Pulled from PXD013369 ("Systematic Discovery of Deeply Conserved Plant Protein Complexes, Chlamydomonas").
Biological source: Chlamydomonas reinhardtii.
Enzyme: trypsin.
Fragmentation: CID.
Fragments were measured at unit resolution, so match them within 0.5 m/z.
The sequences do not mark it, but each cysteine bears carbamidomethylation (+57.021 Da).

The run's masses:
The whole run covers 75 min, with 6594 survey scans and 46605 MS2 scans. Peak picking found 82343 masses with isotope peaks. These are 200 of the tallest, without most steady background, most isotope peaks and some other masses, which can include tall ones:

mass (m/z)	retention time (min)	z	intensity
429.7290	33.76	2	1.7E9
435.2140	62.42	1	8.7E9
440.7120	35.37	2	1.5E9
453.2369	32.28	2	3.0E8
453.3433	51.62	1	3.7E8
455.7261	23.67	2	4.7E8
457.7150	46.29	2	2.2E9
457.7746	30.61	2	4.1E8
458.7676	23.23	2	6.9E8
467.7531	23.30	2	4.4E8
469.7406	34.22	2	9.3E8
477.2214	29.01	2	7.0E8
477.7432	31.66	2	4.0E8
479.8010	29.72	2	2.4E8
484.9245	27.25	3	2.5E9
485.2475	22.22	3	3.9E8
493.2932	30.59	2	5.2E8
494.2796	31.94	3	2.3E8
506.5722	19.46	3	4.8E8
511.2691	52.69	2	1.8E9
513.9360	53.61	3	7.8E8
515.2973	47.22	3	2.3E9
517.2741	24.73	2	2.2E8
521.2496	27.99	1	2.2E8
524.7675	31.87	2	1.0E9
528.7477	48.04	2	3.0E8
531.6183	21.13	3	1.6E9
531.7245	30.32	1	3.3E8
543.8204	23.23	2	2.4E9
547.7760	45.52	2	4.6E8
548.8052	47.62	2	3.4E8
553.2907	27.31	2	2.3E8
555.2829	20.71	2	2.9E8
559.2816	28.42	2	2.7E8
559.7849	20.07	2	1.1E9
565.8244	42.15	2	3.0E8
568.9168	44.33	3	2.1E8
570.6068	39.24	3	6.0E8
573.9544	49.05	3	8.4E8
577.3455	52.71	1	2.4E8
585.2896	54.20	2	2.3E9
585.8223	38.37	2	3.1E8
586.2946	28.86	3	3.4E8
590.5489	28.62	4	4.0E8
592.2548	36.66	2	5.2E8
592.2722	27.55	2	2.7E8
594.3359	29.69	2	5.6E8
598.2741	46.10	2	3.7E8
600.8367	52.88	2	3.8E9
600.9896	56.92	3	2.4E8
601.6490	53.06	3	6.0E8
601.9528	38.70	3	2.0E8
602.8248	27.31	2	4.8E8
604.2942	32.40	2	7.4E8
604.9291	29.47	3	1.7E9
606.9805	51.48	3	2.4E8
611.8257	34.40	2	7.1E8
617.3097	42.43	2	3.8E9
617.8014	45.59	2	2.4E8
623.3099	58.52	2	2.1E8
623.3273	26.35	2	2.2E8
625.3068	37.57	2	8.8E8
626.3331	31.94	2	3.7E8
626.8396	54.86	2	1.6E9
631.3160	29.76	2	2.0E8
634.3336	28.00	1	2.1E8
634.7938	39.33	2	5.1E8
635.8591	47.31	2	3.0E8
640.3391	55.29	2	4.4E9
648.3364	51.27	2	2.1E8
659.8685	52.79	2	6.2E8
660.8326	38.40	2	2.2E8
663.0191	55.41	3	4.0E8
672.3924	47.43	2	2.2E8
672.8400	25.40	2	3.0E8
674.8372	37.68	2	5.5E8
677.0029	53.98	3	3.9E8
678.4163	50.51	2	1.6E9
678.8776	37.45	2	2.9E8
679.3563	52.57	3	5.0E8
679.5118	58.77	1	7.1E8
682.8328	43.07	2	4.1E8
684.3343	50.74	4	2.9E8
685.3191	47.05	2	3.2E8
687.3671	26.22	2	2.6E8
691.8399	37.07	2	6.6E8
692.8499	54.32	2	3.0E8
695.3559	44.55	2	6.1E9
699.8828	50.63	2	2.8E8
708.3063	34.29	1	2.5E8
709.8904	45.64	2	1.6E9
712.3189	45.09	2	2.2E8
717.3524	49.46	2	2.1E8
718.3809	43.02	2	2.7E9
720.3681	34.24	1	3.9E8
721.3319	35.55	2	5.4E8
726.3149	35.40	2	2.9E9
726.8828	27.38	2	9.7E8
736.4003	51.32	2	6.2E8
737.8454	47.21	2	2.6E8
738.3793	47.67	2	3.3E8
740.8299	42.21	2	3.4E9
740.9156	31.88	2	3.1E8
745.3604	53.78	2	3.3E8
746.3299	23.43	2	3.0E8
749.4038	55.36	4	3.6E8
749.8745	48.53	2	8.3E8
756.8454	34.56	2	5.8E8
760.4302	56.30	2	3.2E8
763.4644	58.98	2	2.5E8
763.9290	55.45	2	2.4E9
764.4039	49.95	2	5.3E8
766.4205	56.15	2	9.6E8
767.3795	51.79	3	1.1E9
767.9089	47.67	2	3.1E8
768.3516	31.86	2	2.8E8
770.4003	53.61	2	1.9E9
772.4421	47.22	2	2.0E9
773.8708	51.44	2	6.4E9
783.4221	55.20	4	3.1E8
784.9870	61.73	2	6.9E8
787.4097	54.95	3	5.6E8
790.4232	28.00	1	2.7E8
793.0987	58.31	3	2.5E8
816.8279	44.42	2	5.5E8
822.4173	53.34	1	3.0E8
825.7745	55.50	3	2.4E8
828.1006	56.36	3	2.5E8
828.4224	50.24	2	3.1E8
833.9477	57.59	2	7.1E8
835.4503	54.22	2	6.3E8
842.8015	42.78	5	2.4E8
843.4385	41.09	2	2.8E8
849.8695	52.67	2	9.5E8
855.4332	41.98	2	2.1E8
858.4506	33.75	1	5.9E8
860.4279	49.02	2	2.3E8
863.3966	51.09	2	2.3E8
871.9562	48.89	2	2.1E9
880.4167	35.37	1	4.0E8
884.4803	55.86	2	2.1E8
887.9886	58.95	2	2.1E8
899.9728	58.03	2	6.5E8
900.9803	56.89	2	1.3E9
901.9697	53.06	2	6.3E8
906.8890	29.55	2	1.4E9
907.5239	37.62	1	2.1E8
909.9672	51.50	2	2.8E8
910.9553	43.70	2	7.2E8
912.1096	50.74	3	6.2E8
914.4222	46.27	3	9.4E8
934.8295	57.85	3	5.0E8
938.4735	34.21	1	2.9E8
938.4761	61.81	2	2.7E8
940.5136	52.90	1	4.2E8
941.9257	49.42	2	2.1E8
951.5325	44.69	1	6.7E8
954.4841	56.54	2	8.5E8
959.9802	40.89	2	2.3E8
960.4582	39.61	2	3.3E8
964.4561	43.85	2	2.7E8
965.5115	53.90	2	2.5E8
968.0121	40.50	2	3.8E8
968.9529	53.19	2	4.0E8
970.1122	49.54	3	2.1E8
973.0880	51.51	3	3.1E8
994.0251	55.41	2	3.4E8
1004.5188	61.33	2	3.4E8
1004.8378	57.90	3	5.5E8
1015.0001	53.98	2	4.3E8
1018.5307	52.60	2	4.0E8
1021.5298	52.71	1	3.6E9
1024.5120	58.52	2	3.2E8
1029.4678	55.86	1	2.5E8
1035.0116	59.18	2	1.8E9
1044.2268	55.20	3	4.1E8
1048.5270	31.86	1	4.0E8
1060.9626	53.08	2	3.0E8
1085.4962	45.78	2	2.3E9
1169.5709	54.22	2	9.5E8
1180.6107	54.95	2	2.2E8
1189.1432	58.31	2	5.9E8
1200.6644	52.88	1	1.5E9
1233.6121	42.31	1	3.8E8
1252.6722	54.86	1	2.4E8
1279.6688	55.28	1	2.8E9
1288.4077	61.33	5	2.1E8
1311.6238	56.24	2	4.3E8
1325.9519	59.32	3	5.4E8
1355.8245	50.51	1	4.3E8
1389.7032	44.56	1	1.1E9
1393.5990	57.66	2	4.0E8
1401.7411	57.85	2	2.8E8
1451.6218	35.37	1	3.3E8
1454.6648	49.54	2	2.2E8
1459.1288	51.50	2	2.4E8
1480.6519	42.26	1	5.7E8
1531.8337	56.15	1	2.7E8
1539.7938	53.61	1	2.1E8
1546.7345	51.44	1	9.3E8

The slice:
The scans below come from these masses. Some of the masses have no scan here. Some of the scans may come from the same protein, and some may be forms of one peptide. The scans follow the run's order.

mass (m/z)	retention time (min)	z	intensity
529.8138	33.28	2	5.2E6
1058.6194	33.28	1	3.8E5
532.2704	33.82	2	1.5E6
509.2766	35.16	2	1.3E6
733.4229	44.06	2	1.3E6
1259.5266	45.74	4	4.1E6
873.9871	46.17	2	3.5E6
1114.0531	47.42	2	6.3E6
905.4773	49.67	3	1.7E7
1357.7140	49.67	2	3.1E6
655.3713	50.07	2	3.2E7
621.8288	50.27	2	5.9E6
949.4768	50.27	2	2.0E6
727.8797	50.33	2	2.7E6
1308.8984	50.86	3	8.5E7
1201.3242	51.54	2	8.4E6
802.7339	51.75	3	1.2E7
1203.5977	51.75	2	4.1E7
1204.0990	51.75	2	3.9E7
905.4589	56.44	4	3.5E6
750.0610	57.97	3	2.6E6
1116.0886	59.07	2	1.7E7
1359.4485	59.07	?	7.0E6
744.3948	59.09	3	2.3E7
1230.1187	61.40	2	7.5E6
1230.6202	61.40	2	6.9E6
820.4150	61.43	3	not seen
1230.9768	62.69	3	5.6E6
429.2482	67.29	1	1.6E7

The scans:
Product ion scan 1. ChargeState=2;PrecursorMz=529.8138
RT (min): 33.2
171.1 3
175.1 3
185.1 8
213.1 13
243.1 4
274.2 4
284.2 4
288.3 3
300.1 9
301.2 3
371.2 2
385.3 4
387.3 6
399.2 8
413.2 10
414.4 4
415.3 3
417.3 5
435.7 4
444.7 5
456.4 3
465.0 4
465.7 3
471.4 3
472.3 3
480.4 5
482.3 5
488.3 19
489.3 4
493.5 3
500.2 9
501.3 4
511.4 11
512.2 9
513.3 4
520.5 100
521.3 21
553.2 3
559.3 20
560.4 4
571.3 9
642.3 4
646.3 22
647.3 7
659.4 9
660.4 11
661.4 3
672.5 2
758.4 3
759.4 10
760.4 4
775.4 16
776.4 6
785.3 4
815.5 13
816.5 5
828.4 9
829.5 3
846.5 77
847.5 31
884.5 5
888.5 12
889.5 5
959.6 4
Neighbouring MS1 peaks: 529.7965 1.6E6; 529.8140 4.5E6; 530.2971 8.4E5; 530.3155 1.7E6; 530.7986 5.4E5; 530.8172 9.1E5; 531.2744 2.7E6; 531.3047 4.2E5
Peak assignments: y1+ +R = 175.1, y2+ +V = 274.2, y3+ +L = 387.3, y4+ +T = 488.3, y5+ +A = 559.3, y6+ +T = 660.4, y7+ +D = 775.4, y8+ +A = 846.5, y9+ +L = 959.6, y9++ = 480.4, b2+ +VL = 213.1, b3+ +A = 284.2, b4+ +D = 399.2, b5+ +T = 500.2, b6+ +A = 571.3, b7+ +T = 672.5, b8+ +L = 785.3, b9+ +V = 884.5, y6-H2O+ = 642.3, y7-NH3+ = 758.4, y8-H2O+ = 828.4, b5-H2O+ = 482.3, b6-H2O+ = 553.2, a2+ = 185.1, a4+ = 371.2, precursor-H2O++ = 520.5, y4+ isotope = 489.3, b5+ isotope = 501.3, y5+ isotope = 560.4, y6+ isotope = 661.4, y7+ isotope = 776.4, y8+ isotope = 847.5
Proposed peptides:
* VLADTATLVR (99%)
Protein: Ribosomal RNA-processing protein 43 (CHLRE_10g440900v5, A0A2K3DAH0)

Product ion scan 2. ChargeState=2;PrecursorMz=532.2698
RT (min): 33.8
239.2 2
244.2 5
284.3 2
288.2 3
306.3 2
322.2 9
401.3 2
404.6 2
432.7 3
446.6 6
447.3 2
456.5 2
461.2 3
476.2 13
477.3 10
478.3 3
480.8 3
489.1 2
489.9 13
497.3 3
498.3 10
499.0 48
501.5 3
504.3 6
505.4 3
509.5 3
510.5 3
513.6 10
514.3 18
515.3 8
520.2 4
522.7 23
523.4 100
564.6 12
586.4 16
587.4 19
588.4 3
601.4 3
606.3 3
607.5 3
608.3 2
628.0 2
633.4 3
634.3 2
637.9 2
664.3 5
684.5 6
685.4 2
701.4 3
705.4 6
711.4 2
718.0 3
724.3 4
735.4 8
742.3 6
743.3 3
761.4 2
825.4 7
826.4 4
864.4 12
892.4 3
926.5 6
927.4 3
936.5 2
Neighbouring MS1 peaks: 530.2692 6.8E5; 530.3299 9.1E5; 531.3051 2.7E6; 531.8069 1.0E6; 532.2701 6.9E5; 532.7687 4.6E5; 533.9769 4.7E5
Peak assignments: y2+ +FR = 322.2, y5+ +FLE = 711.4, y6+ +N = 825.4, y7+ +T = 926.5, b2+ +HT = 239.2, b6+ = 742.3, b6-H2O+ = 724.3, precursor-H2O++ = 523.4, b6+ isotope = 743.3, y6+ isotope = 826.4, y7+ isotope = 927.4
Proposed peptides:
* HTNFLEFR (95%)
Protein: AP complex subunit sigma (CHLRE_07g324600v5, A8I7J8)

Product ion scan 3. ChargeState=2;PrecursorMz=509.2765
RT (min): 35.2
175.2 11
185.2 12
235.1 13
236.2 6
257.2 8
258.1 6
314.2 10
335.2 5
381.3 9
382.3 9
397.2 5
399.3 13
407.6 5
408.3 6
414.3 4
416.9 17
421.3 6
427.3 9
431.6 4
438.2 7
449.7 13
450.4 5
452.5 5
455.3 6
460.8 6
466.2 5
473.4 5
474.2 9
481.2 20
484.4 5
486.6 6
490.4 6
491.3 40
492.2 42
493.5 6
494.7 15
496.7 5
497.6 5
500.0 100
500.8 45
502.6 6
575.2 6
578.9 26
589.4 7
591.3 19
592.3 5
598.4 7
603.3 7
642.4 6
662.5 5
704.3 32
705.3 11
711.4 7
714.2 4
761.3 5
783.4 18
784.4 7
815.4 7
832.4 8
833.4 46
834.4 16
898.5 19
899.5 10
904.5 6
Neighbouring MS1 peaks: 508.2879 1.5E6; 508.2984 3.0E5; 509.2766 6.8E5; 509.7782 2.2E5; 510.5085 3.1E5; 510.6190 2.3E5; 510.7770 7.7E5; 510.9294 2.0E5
Peak assignments: y2+ +DT = 235.1, y5+ +DKI = 591.3, y6+ +L = 704.3, y7+ +E = 833.4, y8+ +A = 904.5, b2+ +LA = 185.2, b3+ +E = 314.2, b4+ +L = 427.3, b7+ +DKI = 783.4, b8+ +D = 898.5, b8++ = 449.7, y7-H2O+ = 815.4, a6+ = 642.4, precursor-H2O++ = 500.0, y5+ isotope = 592.3, y6+ isotope = 705.3, b7+ isotope = 784.4, y7+ isotope = 834.4, b8+ isotope = 899.5
Proposed peptides:
* LAELDKIDT (98%)
Protein: AP complex subunit sigma (CHLRE_07g324600v5, A8I7J8)

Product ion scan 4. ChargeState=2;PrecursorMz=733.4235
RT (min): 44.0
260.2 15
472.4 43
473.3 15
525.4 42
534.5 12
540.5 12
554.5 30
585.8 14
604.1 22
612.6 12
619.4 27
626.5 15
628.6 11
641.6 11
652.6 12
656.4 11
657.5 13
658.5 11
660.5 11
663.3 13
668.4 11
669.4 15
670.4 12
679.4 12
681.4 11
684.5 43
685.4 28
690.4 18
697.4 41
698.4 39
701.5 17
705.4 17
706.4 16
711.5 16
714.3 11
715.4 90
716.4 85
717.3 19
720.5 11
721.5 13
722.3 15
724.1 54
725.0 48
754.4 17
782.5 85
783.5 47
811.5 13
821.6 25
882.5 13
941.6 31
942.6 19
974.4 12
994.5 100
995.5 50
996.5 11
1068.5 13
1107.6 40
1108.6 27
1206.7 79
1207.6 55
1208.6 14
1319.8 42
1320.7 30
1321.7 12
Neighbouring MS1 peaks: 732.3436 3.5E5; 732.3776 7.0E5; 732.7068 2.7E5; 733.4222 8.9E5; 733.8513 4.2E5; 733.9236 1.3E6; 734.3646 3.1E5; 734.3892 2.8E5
Peak assignments: y2+ +LK = 260.2, y4+ +LV = 472.4, y6+ +PD = 684.5, y9+ +SGI = 941.6, b5+ = 525.4, b7+ +SG = 669.4, b8+ +I = 782.5, b10+ +PD = 994.5, b11+ +L = 1107.6, b11++ = 554.5, b12+ +V = 1206.7, b13+ +L = 1319.8, b13++ = 660.5, a8+ = 754.4, precursor-H2O++ = 724.1, y4+ isotope = 473.3, b8+ isotope = 783.5, y9+ isotope = 942.6, b10+ isotope = 995.5, b11+ isotope = 1108.6, b12+ isotope = 1207.6, b13+ isotope = 1320.7
Proposed peptides:
* RGVPDSGIPDLVLK (99%)
Protein: Uncharacterized protein (CHLRE_16g651550v5, A8J9F6)

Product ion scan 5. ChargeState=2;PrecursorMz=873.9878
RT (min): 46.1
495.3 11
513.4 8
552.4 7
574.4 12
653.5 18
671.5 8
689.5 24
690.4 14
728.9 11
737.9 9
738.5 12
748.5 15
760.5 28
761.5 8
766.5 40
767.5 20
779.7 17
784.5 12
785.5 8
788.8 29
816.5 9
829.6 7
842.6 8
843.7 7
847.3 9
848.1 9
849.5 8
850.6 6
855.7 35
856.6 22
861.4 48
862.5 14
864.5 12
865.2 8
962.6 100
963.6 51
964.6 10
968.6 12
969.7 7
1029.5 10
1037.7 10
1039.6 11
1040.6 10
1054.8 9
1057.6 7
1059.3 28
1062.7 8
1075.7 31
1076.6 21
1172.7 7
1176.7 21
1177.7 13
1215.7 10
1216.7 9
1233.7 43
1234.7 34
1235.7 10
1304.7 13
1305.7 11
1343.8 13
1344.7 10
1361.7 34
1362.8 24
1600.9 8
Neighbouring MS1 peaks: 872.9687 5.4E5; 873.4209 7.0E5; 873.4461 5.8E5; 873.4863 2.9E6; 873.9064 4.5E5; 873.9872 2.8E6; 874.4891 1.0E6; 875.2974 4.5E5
Peak assignments: y6+ = 574.4, y7+ +D = 689.5, y8+ +A = 760.5, y9+ +T = 861.4, y10+ +T = 962.6, y11+ +I = 1075.7, y12+ +T = 1176.7, y13+ +G = 1233.7, y14+ +A = 1304.7, y15+ +G = 1361.7, y16++ +I = 737.9, y17++ +T = 788.8, b6+ = 513.4, b9+ +GTI = 784.5, b13+ = 1172.7, y13-H2O+ = 1215.7, y15-H2O+ = 1343.8, b6-H2O+ = 495.3, b7-H2O+ = 552.4, b8-H2O+ = 653.5, b9-H2O+ = 766.5, b11-H2O+ = 968.6, b12-H2O+ = 1039.6, precursor-H2O++ = 864.5, y7+ isotope = 690.4, y8+ isotope = 761.5, b9-H2O+ isotope = 767.5, b9+ isotope = 785.5, y9+ isotope = 862.5, y10+ isotope = 963.6, b11-H2O+ isotope = 969.7, y11+ isotope = 1076.6, y12+ isotope = 1177.7, y13+ isotope = 1234.7, y14+ isotope = 1305.7, y15+ isotope = 1362.8
Proposed peptides:
* AVTIGAGTITTADGSALVK at M+1 (99%)
Protein: Ribosomal RNA-processing protein 43 (CHLRE_10g440900v5, A0A2K3DAH0)

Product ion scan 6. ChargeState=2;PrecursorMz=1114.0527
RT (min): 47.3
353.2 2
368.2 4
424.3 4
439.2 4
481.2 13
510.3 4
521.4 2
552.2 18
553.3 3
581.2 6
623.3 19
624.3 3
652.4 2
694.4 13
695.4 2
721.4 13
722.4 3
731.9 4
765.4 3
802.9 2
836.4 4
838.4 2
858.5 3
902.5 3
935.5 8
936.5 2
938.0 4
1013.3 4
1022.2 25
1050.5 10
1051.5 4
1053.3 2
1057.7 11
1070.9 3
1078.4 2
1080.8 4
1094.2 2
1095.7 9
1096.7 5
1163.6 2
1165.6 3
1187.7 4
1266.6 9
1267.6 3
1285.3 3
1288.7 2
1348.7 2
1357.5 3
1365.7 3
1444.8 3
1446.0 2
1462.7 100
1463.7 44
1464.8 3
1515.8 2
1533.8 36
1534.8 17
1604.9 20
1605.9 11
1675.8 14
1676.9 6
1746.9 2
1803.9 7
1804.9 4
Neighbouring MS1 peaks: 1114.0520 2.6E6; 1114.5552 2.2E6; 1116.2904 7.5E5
Peak assignments: y4+ = 521.4, y6+ +AE = 721.4, y7+ +D = 836.4, y8+ +V = 935.5, y9+ +D = 1050.5, y10+ +D = 1165.6, y11+ +T = 1266.6, y12+ +V = 1365.7, y13+ +P = 1462.7, y13++ = 731.9, y14+ +A = 1533.8, y15+ +A = 1604.9, y15++ = 802.9, y16+ +A = 1675.8, y16++ = 838.4, y17+ +A = 1746.9, y18+ +G = 1803.9, y18++ = 902.5, y19++ +A = 938.0, y21++ +PA = 1022.2, y22++ +A = 1057.7, b4+ = 353.2, b5+ +A = 424.3, b6+ +G = 481.2, b7+ +A = 552.2, b8+ +A = 623.3, b9+ +A = 694.4, b10+ +A = 765.4, y12-NH3+ = 1348.7, y13-H2O+ = 1444.8, y14-H2O+ = 1515.8, b7+ isotope = 553.3, b8+ isotope = 624.3, b9+ isotope = 695.4, y6+ isotope = 722.4, y8+ isotope = 936.5, y9+ isotope = 1051.5, y11+ isotope = 1267.6, y13-H2O+ isotope = 1446.0, y13+ isotope = 1463.7, y14+ isotope = 1534.8, y15+ isotope = 1605.9, y16+ isotope = 1676.9, y18+ isotope = 1804.9
Proposed peptides:
* [+42.0106]-AAPAAGAAAAPVTDDVDAEAFKR (99%)
Protein: Ribosomal RNA-processing protein 43 (CHLRE_10g440900v5, A0A2K3DAH0)

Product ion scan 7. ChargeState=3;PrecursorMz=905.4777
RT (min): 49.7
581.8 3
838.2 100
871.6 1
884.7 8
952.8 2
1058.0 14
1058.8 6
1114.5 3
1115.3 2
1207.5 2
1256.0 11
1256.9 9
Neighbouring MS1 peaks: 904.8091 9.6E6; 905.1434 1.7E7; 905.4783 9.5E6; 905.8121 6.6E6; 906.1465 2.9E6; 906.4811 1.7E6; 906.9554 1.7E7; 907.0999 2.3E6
Peak assignments: y10++ = 581.8, y18++ = 1058.0, y19++ +L = 1114.5, y22++ +PGE = 1256.0, y8-NH3+ = 884.7
Proposed peptides:
* TTPGELPLPWSEKDPYKLPSSIEK at M+2 (90%)
Protein: Uncharacterized protein (CHLRE_16g651550v5, A8J9F6)

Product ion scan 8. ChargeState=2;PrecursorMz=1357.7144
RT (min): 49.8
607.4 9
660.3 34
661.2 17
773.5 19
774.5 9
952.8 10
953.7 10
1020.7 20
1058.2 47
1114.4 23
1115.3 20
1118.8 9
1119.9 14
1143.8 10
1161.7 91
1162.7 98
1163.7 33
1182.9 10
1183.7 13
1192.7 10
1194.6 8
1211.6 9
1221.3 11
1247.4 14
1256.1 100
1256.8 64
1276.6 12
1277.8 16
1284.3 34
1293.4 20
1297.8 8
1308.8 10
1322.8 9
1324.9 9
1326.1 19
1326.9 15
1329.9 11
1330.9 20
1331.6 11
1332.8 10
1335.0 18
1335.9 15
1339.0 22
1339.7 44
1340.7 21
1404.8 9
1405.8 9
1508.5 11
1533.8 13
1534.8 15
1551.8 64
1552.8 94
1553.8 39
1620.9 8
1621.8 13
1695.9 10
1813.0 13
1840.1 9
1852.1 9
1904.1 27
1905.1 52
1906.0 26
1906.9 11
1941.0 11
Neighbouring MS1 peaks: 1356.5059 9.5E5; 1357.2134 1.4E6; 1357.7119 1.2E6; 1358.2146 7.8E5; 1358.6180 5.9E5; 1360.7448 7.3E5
Peak assignments: y6+ = 660.3, y7+ +L = 773.5, y10+ +PYK = 1161.7, y11+ +D = 1276.6, y12+ +K = 1404.8, y14+ +SE = 1620.9, y16+ +PW = 1904.1, y16++ = 952.8, y19++ +LPL = 1114.4, y22++ +PGE = 1256.1, b12+ = 1308.8, b14+ +KD = 1551.8, b21++ = 1162.7, b14-NH3+ = 1534.8, y13+ or b14-H2O+ = 1533.8, y6+ isotope = 661.2, y7+ isotope = 774.5, y12+ isotope = 1405.8
Proposed peptides:
* TTPGELPLPWSEKDPYKLPSSIEK at M+2 (99%)
Protein: Uncharacterized protein (CHLRE_16g651550v5, A8J9F6)

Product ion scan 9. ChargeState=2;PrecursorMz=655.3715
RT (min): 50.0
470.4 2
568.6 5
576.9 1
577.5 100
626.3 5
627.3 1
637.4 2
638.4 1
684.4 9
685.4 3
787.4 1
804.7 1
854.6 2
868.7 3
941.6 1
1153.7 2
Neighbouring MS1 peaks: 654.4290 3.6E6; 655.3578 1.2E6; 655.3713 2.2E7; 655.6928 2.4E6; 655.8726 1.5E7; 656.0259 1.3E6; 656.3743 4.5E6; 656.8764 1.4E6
Peak assignments: y6+ = 684.4, y11++ = 577.5, b7+ = 626.3, y11-H2O++ = 568.6, b7+ isotope = 627.3, y6+ isotope = 685.4
Proposed peptides:
* GVPDSGIPDLVLK (90%)
Protein: Uncharacterized protein (CHLRE_16g651550v5, A8J9F6)

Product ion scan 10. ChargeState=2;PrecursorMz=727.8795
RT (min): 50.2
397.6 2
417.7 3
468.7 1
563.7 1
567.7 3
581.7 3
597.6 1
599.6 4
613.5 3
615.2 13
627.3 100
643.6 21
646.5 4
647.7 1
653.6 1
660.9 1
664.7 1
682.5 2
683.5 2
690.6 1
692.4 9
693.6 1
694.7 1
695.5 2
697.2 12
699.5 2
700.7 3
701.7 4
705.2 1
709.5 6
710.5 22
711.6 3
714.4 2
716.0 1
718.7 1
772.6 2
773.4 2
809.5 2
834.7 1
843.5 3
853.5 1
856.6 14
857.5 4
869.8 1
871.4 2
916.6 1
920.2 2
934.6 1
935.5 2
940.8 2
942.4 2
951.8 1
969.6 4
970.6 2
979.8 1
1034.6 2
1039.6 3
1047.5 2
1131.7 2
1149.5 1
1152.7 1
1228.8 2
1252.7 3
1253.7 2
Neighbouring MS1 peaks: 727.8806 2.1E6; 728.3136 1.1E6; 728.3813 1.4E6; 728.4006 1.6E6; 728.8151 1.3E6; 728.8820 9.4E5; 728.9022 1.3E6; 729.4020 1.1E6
Peak assignments: no ion series assigned
Proposed peptides: unassigned

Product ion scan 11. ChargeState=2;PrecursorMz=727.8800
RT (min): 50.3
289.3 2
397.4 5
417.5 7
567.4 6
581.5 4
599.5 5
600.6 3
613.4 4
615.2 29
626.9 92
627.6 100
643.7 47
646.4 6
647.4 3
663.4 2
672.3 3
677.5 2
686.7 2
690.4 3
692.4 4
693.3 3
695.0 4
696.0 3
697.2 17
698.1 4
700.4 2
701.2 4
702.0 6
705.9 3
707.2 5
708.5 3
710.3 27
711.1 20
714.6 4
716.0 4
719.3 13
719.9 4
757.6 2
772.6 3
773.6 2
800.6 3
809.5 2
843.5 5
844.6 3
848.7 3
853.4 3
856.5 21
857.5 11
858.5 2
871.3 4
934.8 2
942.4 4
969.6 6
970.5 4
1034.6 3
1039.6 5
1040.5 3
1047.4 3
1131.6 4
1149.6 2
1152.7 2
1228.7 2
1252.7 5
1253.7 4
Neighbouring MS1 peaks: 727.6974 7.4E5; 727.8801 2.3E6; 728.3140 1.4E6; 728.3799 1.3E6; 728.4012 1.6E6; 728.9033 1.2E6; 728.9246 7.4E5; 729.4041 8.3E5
Peak assignments: y5+ = 646.4, y7+ +PL = 856.5, y8+ +L = 969.6, y11+ +PGE = 1252.7, y11++ = 626.9, b6+ = 599.5, b8+ +PL = 809.5, b6+ isotope = 600.6, y5+ isotope = 647.4, y7+ isotope = 857.5, y8+ isotope = 970.5, y11+ isotope = 1253.7
Proposed peptides:
* TTPGELPLPWSEK (60%)
* none of these (40%)
Protein: Uncharacterized protein (CHLRE_16g651550v5, A8J9F6), if the peptide is right

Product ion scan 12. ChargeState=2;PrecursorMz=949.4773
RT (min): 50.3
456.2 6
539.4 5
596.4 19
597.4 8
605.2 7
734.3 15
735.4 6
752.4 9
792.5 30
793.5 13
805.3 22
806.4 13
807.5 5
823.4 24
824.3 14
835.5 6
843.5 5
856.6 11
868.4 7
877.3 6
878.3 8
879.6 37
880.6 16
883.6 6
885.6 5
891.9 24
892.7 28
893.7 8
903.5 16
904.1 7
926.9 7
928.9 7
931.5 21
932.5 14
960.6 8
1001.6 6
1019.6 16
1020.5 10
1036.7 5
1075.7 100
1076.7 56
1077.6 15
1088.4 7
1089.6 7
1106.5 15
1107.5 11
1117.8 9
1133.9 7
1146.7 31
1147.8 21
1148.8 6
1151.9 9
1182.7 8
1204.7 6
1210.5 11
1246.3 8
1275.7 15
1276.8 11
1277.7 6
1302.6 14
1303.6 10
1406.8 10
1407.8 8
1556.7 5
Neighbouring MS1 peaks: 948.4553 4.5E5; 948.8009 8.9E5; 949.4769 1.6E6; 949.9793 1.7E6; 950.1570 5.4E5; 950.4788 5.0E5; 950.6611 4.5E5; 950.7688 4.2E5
Peak assignments: y5+ = 539.4, y6+ +G = 596.4, y8+ +PV = 792.5, y9+ +S = 879.6, y11+ +PV = 1075.7, y12+ +A = 1146.7, y13+ +E = 1275.7, y14+ +M = 1406.8, b7+ = 752.4, b8+ +A = 823.4, b10+ +PV = 1019.6, b11+ +S = 1106.5, b13+ +PV = 1302.6, y10-H2O+ = 960.6, b6-H2O+ = 605.2, b7-H2O+ = 734.3, b8-H2O+ = 805.3, b10-H2O+ = 1001.6, b11-H2O+ = 1088.4, y17++ or b17++ = 856.6, y6+ isotope = 597.4, b7-H2O+ isotope = 735.4, y8+ isotope = 793.5, b8-H2O+ isotope = 806.4, b8+ isotope = 824.3, y9+ isotope = 880.6, b10+ isotope = 1020.5, y11+ isotope = 1076.7, b11+ isotope = 1107.5, y12+ isotope = 1147.8, y13+ isotope = 1276.8, b13+ isotope = 1303.6, y14+ isotope = 1407.8
Proposed peptides:
* EGASFMEAPVSPVGPVRAP (99%)
Protein: Uncharacterized protein (CHLRE_16g651550v5, A8J9F6)

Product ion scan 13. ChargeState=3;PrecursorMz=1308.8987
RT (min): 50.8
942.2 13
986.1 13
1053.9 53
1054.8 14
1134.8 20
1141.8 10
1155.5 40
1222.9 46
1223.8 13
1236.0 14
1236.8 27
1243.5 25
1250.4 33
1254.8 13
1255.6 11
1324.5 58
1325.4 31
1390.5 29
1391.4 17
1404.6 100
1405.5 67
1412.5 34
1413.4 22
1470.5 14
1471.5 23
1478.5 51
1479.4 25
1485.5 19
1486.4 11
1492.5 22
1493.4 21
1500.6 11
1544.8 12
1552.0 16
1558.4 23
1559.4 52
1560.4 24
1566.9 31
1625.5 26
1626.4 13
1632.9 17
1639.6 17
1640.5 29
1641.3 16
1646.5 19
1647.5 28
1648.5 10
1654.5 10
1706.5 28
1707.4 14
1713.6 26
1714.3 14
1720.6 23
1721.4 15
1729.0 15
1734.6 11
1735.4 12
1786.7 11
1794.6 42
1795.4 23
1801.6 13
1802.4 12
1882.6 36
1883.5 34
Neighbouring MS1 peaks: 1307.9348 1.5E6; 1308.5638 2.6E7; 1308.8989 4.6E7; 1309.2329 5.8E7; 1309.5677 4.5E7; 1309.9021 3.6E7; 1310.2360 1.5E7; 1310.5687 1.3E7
Peak assignments: no ion series assigned
Proposed peptides: no confident match

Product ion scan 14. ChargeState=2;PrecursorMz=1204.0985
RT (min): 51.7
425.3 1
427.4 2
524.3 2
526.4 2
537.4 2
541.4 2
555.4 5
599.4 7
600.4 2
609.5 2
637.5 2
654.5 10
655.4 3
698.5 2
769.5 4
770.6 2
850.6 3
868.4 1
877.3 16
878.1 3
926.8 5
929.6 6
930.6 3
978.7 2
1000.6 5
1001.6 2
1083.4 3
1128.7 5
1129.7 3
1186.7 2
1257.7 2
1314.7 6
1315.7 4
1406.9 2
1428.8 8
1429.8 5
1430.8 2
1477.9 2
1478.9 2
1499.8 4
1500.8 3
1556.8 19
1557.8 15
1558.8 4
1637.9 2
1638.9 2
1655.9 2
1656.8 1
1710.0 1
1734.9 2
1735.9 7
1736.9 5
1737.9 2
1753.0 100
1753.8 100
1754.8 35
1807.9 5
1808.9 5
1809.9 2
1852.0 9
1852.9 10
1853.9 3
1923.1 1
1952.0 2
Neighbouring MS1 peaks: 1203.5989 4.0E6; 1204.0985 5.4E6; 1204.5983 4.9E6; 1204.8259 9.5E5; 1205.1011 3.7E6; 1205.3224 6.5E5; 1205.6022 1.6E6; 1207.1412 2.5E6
Peak assignments: y4+ = 599.4, y5+ +V = 698.5, y6+ +A = 769.5, y7+ +C = 929.6, y8+ +A = 1000.6, y9+ +Q = 1128.7, y10+ +E = 1257.7, y11+ +G = 1314.7, y12+ +N = 1428.8, y13+ +A = 1499.8, y14+ +G = 1556.8, y16+ +PV = 1753.0, y16++ = 877.3, y17+ +V = 1852.0, y17++ = 926.8, y20++ +VDV = 1083.4, b5+ = 555.4, b6+ +V = 654.5, b8+ +PV = 850.6, b14+ = 1406.9, b15+ +A = 1477.9, b18+ +CAV = 1807.9, y16-H2O+ = 1734.9, y16-NH3+ = 1735.9, b5-H2O+ = 537.4, b6-NH3+ = 637.5, y4+ isotope = 600.4, b6+ isotope = 655.4, y6+ isotope = 770.6, y7+ isotope = 930.6, y8+ isotope = 1001.6, y9+ isotope = 1129.7, y11+ isotope = 1315.7, y12+ isotope = 1429.8, y13+ isotope = 1500.8, y14+ isotope = 1557.8, y16-NH3+ isotope = 1736.9, y16+ isotope = 1753.8, b18+ isotope = 1808.9, y17+ isotope = 1852.9
Proposed peptides:
* IQVDVVPVGANGEQACAVNYFR at M+1 (50%)
* IQVDVVPVGAN[+0.9840]GEQACAVNYFR (45%)
Protein: Uncharacterized protein (CHLRE_16g651550v5, A8J9F6)

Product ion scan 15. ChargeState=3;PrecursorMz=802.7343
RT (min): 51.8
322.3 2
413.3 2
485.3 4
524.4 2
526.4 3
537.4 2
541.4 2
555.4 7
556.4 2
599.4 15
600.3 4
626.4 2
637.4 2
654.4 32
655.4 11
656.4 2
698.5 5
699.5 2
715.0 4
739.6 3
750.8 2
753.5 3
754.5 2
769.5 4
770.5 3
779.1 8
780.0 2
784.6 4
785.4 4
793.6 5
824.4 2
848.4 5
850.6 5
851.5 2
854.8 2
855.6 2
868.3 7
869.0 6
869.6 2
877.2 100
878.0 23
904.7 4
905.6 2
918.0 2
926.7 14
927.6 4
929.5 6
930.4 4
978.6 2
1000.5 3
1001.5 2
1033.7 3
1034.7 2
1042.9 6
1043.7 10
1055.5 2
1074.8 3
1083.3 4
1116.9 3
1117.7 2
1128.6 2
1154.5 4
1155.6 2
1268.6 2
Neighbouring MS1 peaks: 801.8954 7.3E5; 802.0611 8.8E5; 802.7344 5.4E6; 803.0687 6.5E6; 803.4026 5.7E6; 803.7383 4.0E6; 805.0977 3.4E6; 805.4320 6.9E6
Peak assignments: y2+ +FR = 322.3, y3+ +Y = 485.3, y4+ +N = 599.4, y5+ +V = 698.5, y6+ +A = 769.5, y7+ +C = 929.5, y8+ +A = 1000.5, y9+ +Q = 1128.6, y12++ +NGE = 715.0, y14++ +GA = 779.1, y16++ +PV = 877.2, y17++ +V = 926.7, y19++ +DV = 1033.7, y20++ +V = 1083.3, b5+ = 555.4, b6+ +V = 654.4, b8+ +PV = 850.6, b10+ +GA = 978.6, b15++ = 739.6, b18++ +CAV = 904.7, b6-NH3+ = 637.4, a6+ = 626.4, b5+ isotope = 556.4, y4+ isotope = 600.3, b6+ isotope = 655.4, y5+ isotope = 699.5, b8+ isotope = 851.5, y7+ isotope = 930.4, y8+ isotope = 1001.5
Proposed peptides:
* IQVDVVPVGANGEQACAVNYFR (99%)
Protein: Uncharacterized protein (CHLRE_16g651550v5, A8J9F6)

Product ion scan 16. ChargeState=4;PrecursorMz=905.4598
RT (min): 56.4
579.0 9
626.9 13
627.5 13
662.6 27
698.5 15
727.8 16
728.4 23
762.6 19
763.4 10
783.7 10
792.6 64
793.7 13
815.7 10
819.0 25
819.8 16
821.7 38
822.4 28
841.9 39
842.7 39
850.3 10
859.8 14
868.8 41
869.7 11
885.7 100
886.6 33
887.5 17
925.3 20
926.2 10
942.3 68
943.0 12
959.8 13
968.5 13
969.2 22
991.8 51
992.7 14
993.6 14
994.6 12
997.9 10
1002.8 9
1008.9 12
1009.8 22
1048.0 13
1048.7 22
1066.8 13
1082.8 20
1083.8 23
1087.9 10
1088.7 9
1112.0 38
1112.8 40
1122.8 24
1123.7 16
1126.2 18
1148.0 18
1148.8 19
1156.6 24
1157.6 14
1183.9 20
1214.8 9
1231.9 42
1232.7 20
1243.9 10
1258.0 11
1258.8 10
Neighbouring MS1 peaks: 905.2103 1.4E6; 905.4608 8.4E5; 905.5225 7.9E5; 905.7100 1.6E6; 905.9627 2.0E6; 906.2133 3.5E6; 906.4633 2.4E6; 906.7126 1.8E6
Peak assignments: y14++ = 792.6, y15++ +V = 841.9, y16++ +S = 885.7, y17++ +L = 942.3, y18++ +V = 991.8, y19++ +L = 1048.0, y20++ +A = 1083.8, y21++ +G = 1112.0, y24++ +PAA = 1231.9, y24+++ = 821.7, b10+ = 1156.6, b13++ +PAA = 698.5, b15++ +GA = 762.6, b16++ +L = 819.0, b17++ +V = 868.8, b18++ +L = 925.3, b19++ +S = 968.5, b21++ +VE = 1082.8, b23++ +MA = 1183.9, b22++ or y22++ = 1148.0, b10+ isotope = 1157.6
Proposed peptides:
* LEIMRPDETAPAAGALVLSVEMAPFSSADYRPGR at M+1 (99%)
Protein: Ribosomal RNA-processing protein 43 (CHLRE_10g440900v5, A0A2K3DAH0)

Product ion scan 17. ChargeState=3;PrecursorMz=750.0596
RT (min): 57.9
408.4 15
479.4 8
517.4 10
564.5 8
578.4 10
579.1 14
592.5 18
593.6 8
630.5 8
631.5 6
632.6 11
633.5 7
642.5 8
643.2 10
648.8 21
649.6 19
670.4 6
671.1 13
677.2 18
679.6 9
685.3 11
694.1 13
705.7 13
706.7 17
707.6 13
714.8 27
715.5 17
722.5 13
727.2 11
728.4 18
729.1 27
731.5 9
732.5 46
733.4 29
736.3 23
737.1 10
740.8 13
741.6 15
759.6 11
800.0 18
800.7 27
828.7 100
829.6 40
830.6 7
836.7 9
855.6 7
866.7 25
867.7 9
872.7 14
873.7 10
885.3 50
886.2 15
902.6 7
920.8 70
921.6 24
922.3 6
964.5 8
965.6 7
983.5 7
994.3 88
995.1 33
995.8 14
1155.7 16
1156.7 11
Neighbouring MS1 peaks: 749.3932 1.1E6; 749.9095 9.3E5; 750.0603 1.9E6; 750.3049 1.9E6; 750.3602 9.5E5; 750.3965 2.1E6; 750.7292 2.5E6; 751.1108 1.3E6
Peak assignments: y5+ = 630.5, y6+ +E = 759.6, y7+ +I = 872.7, y9+ +PW = 1155.7, y9++ = 578.4, y10++ +K = 642.5, y12++ +WE = 800.0, y13++ +G = 828.7, y14++ +L = 885.3, y15++ +A = 920.8, y16++ +F = 994.3, b3+ +M[+15.9949]LF = 408.4, b4+ +A = 479.4, b5+ +L = 592.5, b8+ +GWE = 964.5, y6-H2O+ = 741.6, y7-NH3+ = 855.6, b11-H2O++ = 679.6, a5+ = 564.5, b5+ isotope = 593.6, y9+ isotope = 1156.7
Proposed peptides:
* M[+15.9949]LFALGWEKPWIEQIVDR at M+1 (99%)
Protein: Uncharacterized protein (CHLRE_16g651550v5, A8J9F6)

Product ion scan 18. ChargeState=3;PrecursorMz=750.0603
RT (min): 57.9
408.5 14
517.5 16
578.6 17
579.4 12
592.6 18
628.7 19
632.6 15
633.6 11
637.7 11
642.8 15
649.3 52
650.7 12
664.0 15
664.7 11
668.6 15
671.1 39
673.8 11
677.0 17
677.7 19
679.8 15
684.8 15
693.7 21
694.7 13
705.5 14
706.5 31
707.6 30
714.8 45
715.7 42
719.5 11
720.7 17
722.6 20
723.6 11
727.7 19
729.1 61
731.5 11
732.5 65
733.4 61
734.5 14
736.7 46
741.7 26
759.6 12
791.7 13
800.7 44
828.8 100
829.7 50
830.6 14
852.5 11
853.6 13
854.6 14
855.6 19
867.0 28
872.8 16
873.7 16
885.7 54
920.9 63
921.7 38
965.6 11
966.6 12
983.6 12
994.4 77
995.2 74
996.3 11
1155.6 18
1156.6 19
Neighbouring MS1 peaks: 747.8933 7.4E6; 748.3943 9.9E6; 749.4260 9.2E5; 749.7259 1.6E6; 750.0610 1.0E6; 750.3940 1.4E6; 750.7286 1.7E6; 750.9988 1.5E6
Peak assignments: y6+ = 759.6, y9+ +PWI = 1155.6, y9++ = 578.6, y13++ = 828.8, y15++ +AL = 920.9, y16++ +F = 994.4, b6+ = 649.3
Proposed peptides:
* M[+15.9949]LFALGWEKPWIEQIVDR at M+1 (90%)
* M[+15.9949]LFALGWEKPWIEQ[+0.9840]IVDR (5%)
Protein: Uncharacterized protein (CHLRE_16g651550v5, A8J9F6)

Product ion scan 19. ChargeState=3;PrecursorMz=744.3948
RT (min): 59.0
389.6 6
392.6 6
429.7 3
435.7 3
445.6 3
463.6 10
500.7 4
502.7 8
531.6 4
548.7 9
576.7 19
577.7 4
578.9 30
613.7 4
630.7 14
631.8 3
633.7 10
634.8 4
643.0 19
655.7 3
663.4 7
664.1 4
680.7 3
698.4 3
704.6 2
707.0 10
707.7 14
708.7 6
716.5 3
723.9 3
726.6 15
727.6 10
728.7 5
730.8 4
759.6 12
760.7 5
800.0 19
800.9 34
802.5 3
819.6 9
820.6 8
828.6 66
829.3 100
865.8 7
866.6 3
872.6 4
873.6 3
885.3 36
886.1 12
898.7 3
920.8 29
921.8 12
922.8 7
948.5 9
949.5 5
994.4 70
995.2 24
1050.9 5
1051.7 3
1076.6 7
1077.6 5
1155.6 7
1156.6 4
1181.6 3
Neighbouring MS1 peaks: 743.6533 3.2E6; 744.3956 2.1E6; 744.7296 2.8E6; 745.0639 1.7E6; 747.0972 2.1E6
Peak assignments: y3+ +VDR = 389.6, y4+ +I = 502.7, y5+ +Q = 630.7, y6+ +E = 759.6, y11++ = 707.0, y12++ +W = 800.0, y13++ +G = 828.6, y14++ +L = 885.3, y16++ +FA = 994.4, y17++ +L = 1050.9, b3+ +MLF = 392.6, b4+ +A = 463.6, b5+ +L = 576.7, b6+ +G = 633.7, b7+ +W = 819.6, b8+ +E = 948.5, b11++ +KPW = 680.7, b14++ +IEQ = 865.8, a5+ = 548.7, y15++ or a8+ = 920.8, b5+ isotope = 577.7, y5+ isotope = 631.8, b6+ isotope = 634.8, y6+ isotope = 760.7, b8+ isotope = 949.5
Proposed peptides:
* MLFALGWEKPWIEQIVDR (99%)
Protein: Uncharacterized protein (CHLRE_16g651550v5, A8J9F6)

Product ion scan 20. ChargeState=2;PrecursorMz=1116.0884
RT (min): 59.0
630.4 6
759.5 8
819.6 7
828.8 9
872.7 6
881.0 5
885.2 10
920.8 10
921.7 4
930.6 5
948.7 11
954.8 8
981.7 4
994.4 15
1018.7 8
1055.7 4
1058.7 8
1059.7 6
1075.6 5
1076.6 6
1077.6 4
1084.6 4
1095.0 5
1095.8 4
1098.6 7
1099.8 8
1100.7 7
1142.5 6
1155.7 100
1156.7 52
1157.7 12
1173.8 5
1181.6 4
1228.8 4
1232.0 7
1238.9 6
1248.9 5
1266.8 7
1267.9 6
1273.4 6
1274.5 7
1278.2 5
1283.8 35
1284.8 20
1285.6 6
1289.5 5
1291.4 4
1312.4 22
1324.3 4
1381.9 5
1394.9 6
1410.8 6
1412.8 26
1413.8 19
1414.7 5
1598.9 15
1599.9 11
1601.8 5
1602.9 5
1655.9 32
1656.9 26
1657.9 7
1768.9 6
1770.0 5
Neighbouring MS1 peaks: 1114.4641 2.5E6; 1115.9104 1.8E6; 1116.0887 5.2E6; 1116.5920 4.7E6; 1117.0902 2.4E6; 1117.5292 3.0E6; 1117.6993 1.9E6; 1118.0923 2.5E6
Same neutral mass as scan 19, in a different charge state and at about the same time. The peaks in common include that scan's b7+, b8+, y5+, y6+, y13++, y14++ and y16++.
Peak assignments: y5+ = 630.4, y6+ +E = 759.5, y7+ +I = 872.7, y8+ +W = 1058.7, y9+ +P = 1155.7, y10+ +K = 1283.8, y11+ +E = 1412.8, y12+ +W = 1598.9, y13+ +G = 1655.9, y13++ = 828.8, y14++ +L = 885.2, y15++ +A = 920.8, y16++ +F = 994.4, b7+ = 819.6, b8+ +E = 948.7, b9+ +K = 1076.6, b10+ +P = 1173.8, b13+ +WIE = 1601.8, y10-NH3+ = 1266.8, y11-H2O+ = 1394.9, b8-H2O+ = 930.6, b9+ isotope = 1077.6, y9+ isotope = 1156.7, y10-NH3+ isotope = 1267.9, y10+ isotope = 1284.8, y11+ isotope = 1413.8, y12+ isotope = 1599.9, b13+ isotope = 1602.9, y13+ isotope = 1656.9
Proposed peptides:
* MLFALGWEKPWIEQIVDR (99%)
Protein: Uncharacterized protein (CHLRE_16g651550v5, A8J9F6)

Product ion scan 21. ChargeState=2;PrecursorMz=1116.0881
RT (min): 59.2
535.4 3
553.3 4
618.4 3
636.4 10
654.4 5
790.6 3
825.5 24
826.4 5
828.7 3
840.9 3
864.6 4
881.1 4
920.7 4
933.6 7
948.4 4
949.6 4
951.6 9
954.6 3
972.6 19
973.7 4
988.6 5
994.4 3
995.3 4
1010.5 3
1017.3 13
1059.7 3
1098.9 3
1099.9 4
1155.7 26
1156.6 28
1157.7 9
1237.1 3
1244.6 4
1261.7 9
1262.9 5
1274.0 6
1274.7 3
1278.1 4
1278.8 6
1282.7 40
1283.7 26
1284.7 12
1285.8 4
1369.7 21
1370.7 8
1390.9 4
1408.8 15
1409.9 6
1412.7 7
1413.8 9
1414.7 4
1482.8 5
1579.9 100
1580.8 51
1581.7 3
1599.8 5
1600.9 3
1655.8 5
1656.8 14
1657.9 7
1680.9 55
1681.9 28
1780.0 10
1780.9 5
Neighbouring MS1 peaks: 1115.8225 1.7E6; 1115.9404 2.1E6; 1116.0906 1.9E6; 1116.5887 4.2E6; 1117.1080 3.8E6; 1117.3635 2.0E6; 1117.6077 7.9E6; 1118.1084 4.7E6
The same precursor as scan 20 and at about the same time. The peaks in common include that scan's b8+, y9+, y11+, y13+ and y13++.
Peak assignments: y9+ = 1155.7, y11+ +EK = 1412.7, y13+ +GW = 1655.8, y13++ = 828.7, b8+ = 948.4, b10-NH3+ = 1156.6, b10-NH3+ isotope = 1157.7
Proposed peptides:
* MLFALGWEKPWIEQIVDR (90%)
Protein: Uncharacterized protein (CHLRE_16g651550v5, A8J9F6)

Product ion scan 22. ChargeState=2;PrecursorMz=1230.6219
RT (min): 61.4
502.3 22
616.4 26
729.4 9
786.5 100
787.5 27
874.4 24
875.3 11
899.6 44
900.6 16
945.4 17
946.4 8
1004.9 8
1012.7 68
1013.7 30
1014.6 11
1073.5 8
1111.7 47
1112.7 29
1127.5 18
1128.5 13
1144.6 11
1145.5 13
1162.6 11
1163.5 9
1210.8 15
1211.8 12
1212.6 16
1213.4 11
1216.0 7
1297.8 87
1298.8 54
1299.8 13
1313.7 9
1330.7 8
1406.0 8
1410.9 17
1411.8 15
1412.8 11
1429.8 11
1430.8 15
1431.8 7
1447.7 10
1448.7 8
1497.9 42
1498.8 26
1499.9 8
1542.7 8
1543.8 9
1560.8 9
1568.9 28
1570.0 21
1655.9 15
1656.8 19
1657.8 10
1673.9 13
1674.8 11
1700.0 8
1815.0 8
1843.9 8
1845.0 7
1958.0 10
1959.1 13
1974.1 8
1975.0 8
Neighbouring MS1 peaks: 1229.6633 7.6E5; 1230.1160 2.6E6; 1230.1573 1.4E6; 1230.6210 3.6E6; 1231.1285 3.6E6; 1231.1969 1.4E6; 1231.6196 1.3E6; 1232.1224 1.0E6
Peak assignments: y4+ = 502.3, y5+ +N = 616.4, y6+ +L = 729.4, y7+ +G = 786.5, y8+ +L = 899.6, y9+ +L = 1012.7, y10+ +V = 1111.7, y11+ +V = 1210.8, y12+ +S = 1297.8, y13+ +I = 1410.9, y14+ +S = 1497.9, y15+ +A = 1568.9, y16+ +M = 1700.0, y18+ +CN = 1974.1, b10+ = 1162.6, b13+ +SVV = 1447.7, b14+ +L = 1560.8, b15+ +L = 1673.9, b17+ +GL = 1843.9, b18+ +N = 1958.0, b7-NH3+ = 874.4, b8-NH3+ = 945.4, b10-H2O+ = 1144.6, b10-NH3+ = 1145.5, b12-H2O+ = 1330.7, b13-H2O+ = 1429.8, b14-H2O+ = 1542.7, b14-NH3+ = 1543.8, b15-H2O+ = 1655.9, b15-NH3+ = 1656.8, y7+ isotope = 787.5, b7-NH3+ isotope = 875.3, y8+ isotope = 900.6, b8-NH3+ isotope = 946.4, y9+ isotope = 1013.7, y10+ isotope = 1112.7, b10+ isotope = 1163.5, y11+ isotope = 1211.8, y12+ isotope = 1298.8, y13+ isotope = 1411.8, b13+ isotope = 1448.7, y14+ isotope = 1498.8, y15+ isotope = 1570.0, b15-NH3+ isotope = 1657.8, b15+ isotope = 1674.8, b17+ isotope = 1845.0, b18+ isotope = 1959.1, y18+ isotope = 1975.0
Proposed peptides:
* QDEICNMASISVVLLGLNPETR at M+1 (99%)
Protein: Uncharacterized protein (CHLRE_16g651550v5, A8J9F6)

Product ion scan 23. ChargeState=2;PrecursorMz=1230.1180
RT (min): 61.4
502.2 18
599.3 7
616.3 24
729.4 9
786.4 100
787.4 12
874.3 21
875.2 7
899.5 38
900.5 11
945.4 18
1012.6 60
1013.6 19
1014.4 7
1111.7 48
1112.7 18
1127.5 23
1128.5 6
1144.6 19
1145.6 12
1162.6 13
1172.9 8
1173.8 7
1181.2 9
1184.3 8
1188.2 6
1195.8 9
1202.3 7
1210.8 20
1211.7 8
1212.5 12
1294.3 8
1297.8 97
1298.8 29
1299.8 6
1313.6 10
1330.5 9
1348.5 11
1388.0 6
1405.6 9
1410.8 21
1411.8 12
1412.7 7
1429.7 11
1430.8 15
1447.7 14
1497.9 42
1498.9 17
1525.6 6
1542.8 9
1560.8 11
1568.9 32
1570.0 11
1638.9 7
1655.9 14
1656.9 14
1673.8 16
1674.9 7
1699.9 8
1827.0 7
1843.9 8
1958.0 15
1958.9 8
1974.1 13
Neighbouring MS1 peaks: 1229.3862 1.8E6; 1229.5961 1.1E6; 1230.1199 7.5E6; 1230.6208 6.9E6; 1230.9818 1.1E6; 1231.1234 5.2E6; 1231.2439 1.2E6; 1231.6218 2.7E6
Peak assignments: y4+ = 502.2, y5+ +N = 616.3, y6+ +L = 729.4, y7+ +G = 786.4, y8+ +L = 899.5, y9+ +L = 1012.6, y10+ +V = 1111.7, y11+ +V = 1210.8, y12+ +S = 1297.8, y13+ +I = 1410.8, y14+ +S = 1497.9, y15+ +A = 1568.9, y16+ +M = 1699.9, y18+ +CN = 1974.1, b10+ = 1162.6, b12+ +SV = 1348.5, b13+ +V = 1447.7, b14+ +L = 1560.8, b15+ +L = 1673.8, b17+ +GL = 1843.9, b18+ +N = 1958.0, y5-NH3+ = 599.3, b7-NH3+ = 874.3, b8-NH3+ = 945.4, b10-H2O+ = 1144.6, b12-H2O+ = 1330.5, b13-H2O+ = 1429.7, b14-H2O+ = 1542.8, b15-H2O+ = 1655.9, b17-NH3+ = 1827.0, y7+ isotope = 787.4, b7-NH3+ isotope = 875.2, y8+ isotope = 900.5, y9+ isotope = 1013.6, y10+ isotope = 1112.7, y11+ isotope = 1211.7, y12+ isotope = 1298.8, y13+ isotope = 1411.8, y14+ isotope = 1498.9, y15+ isotope = 1570.0, b15+ isotope = 1674.9, b18+ isotope = 1958.9
Proposed peptides:
* QDEICNMASISVVLLGLNPETR (99%)
Protein: Uncharacterized protein (CHLRE_16g651550v5, A8J9F6)

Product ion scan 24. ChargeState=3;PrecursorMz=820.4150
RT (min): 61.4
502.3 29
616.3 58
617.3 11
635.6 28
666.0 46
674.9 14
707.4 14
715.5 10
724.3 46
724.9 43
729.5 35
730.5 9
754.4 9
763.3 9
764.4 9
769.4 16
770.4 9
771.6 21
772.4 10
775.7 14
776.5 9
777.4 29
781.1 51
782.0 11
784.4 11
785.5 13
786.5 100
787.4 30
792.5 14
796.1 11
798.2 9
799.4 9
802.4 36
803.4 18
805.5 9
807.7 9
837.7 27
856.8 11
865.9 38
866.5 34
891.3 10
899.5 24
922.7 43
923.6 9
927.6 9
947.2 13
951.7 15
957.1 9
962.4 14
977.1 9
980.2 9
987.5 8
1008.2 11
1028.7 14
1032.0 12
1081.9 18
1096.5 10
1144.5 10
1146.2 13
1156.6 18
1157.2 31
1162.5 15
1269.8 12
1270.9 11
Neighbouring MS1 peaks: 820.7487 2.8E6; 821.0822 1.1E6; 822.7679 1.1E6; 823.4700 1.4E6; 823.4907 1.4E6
Same neutral mass as scan 23, in a different charge state and at about the same time. The peaks in common include that scan's b10+, y4+, y5+, y6+, y7+ and y8+.
Peak assignments: y4+ = 502.3, y5+ +N = 616.3, y6+ +L = 729.5, y7+ +G = 786.5, y8+ +L = 899.5, y18++ = 987.5, b7+ = 891.3, b8+ +A = 962.4, b10+ +SI = 1162.5, b12++ +SV = 674.9, b13++ +V = 724.3, b14++ +L = 781.1, b15++ +L = 837.7, b16++ +G = 865.9, b17++ +L = 922.7, y7-NH3+ = 769.4, b12-H2O++ = 666.0, b13-H2O++ = 715.5, y5+ isotope = 617.3, y6+ isotope = 730.5, y7-NH3+ isotope = 770.4, y7+ isotope = 787.4
Proposed peptides:
* QDEICNMASISVVLLGLNPETR (90%)
Protein: Uncharacterized protein (CHLRE_16g651550v5, A8J9F6)

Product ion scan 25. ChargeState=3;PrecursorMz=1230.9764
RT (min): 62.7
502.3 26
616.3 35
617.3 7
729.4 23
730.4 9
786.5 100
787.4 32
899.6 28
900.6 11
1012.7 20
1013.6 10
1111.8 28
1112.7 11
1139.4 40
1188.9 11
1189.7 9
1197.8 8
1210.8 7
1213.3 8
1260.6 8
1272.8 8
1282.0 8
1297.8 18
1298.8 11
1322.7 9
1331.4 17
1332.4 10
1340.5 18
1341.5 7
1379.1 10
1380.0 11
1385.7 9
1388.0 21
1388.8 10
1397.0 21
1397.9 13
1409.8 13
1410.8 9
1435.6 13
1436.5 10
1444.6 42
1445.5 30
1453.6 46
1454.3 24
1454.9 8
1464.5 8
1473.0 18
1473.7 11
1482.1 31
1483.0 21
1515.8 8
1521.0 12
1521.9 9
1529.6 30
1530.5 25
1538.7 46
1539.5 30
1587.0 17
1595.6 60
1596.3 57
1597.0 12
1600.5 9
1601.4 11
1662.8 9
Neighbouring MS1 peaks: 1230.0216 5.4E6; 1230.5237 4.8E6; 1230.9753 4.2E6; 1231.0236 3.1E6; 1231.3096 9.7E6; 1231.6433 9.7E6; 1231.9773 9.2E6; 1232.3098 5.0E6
Against scan 24, the neutral mass is about 1231.68 Da heavier. Shared peaks include that scan's y4+, y5+, y6+, y7+ and y8+. Moved by the same mass, divided by the ion's charge: that scan's b13++ to 1340.5 (b25++ here), b14++ to 1397.0 (b26++ here), b15++ to 1453.6 (b27++ here), b16++ to 1482.1 (b28++ here), b17++ to 1538.7 (b29++ here).
Peak assignments: y4+ = 502.3, y5+ +N = 616.3, y6+ +L = 729.4, y7+ +G = 786.5, y8+ +L = 899.6, y9+ +L = 1012.7, y10+ +V = 1111.8, y11+ +V = 1210.8, y12+ +S = 1297.8, b22++ = 1197.8, b25++ +SVV = 1340.5, b26++ +L = 1397.0, b27++ +L = 1453.6, b28++ +G = 1482.1, b29++ +L = 1538.7, b30++ +N = 1595.6, b22-H2O++ = 1188.9, b25-H2O++ = 1331.4, b26-H2O++ = 1388.0, b27-H2O++ = 1444.6, b29-H2O++ = 1529.6, y5+ isotope = 617.3, y6+ isotope = 730.4, y7+ isotope = 787.4, y8+ isotope = 900.6, y9+ isotope = 1013.6, y10+ isotope = 1112.7, y12+ isotope = 1298.8
Proposed peptides:
* GVVDYLTSVGLKQDEICNMASISVVLLGLNPETR (90%)
Protein: Uncharacterized protein (CHLRE_16g651550v5, A8J9F6)

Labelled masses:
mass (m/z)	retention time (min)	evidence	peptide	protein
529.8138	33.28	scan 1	VLADTATLVR	Ribosomal RNA-processing protein 43 (A0A2K3DAH0)
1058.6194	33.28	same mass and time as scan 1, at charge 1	VLADTATLVR	Ribosomal RNA-processing protein 43 (A0A2K3DAH0)
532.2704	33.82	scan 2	HTNFLEFR	AP complex subunit sigma (A8I7J8)
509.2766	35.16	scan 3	LAELDKIDT	AP complex subunit sigma (A8I7J8)
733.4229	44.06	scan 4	RGVPDSGIPDLVLK	Uncharacterized protein (A8J9F6)
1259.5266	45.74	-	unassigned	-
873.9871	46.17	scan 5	AVTIGAGTITTADGSALVK at M+1	Ribosomal RNA-processing protein 43 (A0A2K3DAH0)
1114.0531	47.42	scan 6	[+42.0106]-AAPAAGAAAAPVTDDVDAEAFKR	Ribosomal RNA-processing protein 43 (A0A2K3DAH0)
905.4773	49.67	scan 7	TTPGELPLPWSEKDPYKLPSSIEK at M+2	Uncharacterized protein (A8J9F6)
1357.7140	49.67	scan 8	TTPGELPLPWSEKDPYKLPSSIEK at M+2	Uncharacterized protein (A8J9F6)
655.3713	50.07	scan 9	GVPDSGIPDLVLK	Uncharacterized protein (A8J9F6)
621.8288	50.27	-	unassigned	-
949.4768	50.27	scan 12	EGASFMEAPVSPVGPVRAP	Uncharacterized protein (A8J9F6)
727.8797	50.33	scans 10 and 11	TTPGELPLPWSEK (uncertain)	Uncharacterized protein (A8J9F6), if the peptide is right
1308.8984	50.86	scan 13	unassigned	-
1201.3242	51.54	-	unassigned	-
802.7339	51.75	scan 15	IQVDVVPVGANGEQACAVNYFR	Uncharacterized protein (A8J9F6)
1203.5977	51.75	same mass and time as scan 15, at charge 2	IQVDVVPVGANGEQACAVNYFR	Uncharacterized protein (A8J9F6)
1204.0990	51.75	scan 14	IQVDVVPVGANGEQACAVNYFR at M+1 (uncertain)	Uncharacterized protein (A8J9F6)
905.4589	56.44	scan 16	LEIMRPDETAPAAGALVLSVEMAPFSSADYRPGR at M+1	Ribosomal RNA-processing protein 43 (A0A2K3DAH0)
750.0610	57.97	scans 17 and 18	M[+15.9949]LFALGWEKPWIEQIVDR at M+1	Uncharacterized protein (A8J9F6)
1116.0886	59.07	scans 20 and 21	MLFALGWEKPWIEQIVDR	Uncharacterized protein (A8J9F6)
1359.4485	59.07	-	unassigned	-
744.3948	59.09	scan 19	MLFALGWEKPWIEQIVDR	Uncharacterized protein (A8J9F6)
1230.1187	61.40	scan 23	QDEICNMASISVVLLGLNPETR	Uncharacterized protein (A8J9F6)
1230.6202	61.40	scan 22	QDEICNMASISVVLLGLNPETR at M+1	Uncharacterized protein (A8J9F6)
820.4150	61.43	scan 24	QDEICNMASISVVLLGLNPETR	Uncharacterized protein (A8J9F6)
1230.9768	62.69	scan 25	GVVDYLTSVGLKQDEICNMASISVVLLGLNPETR	Uncharacterized protein (A8J9F6)
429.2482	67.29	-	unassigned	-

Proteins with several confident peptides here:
- Scans 1, 5, 6 and 16: 4 peptides of Ribosomal RNA-processing protein 43 (CHLRE_10g440900v5, A0A2K3DAH0). These scans cover residues 2-24, 51-69, 81-114 and 307-316 of its 339 residues.
- Scans 2 and 3: 2 peptides of AP complex subunit sigma (CHLRE_07g324600v5, A8I7J8). These scans cover residues 46-53 and 135-143 of its 143 residues.
- Scans 4, 7, 8, 9, 12, 14, 15, 17, 18, 19, 20, 21, 22, 23, 24 and 25: 8 peptides of Uncharacterized protein (CHLRE_16g651550v5, A8J9F6). These scans cover residues 55-78, 82-99, 114-147, 158-171 and 194-234 of its 234 residues. Scan 11 may belong here too.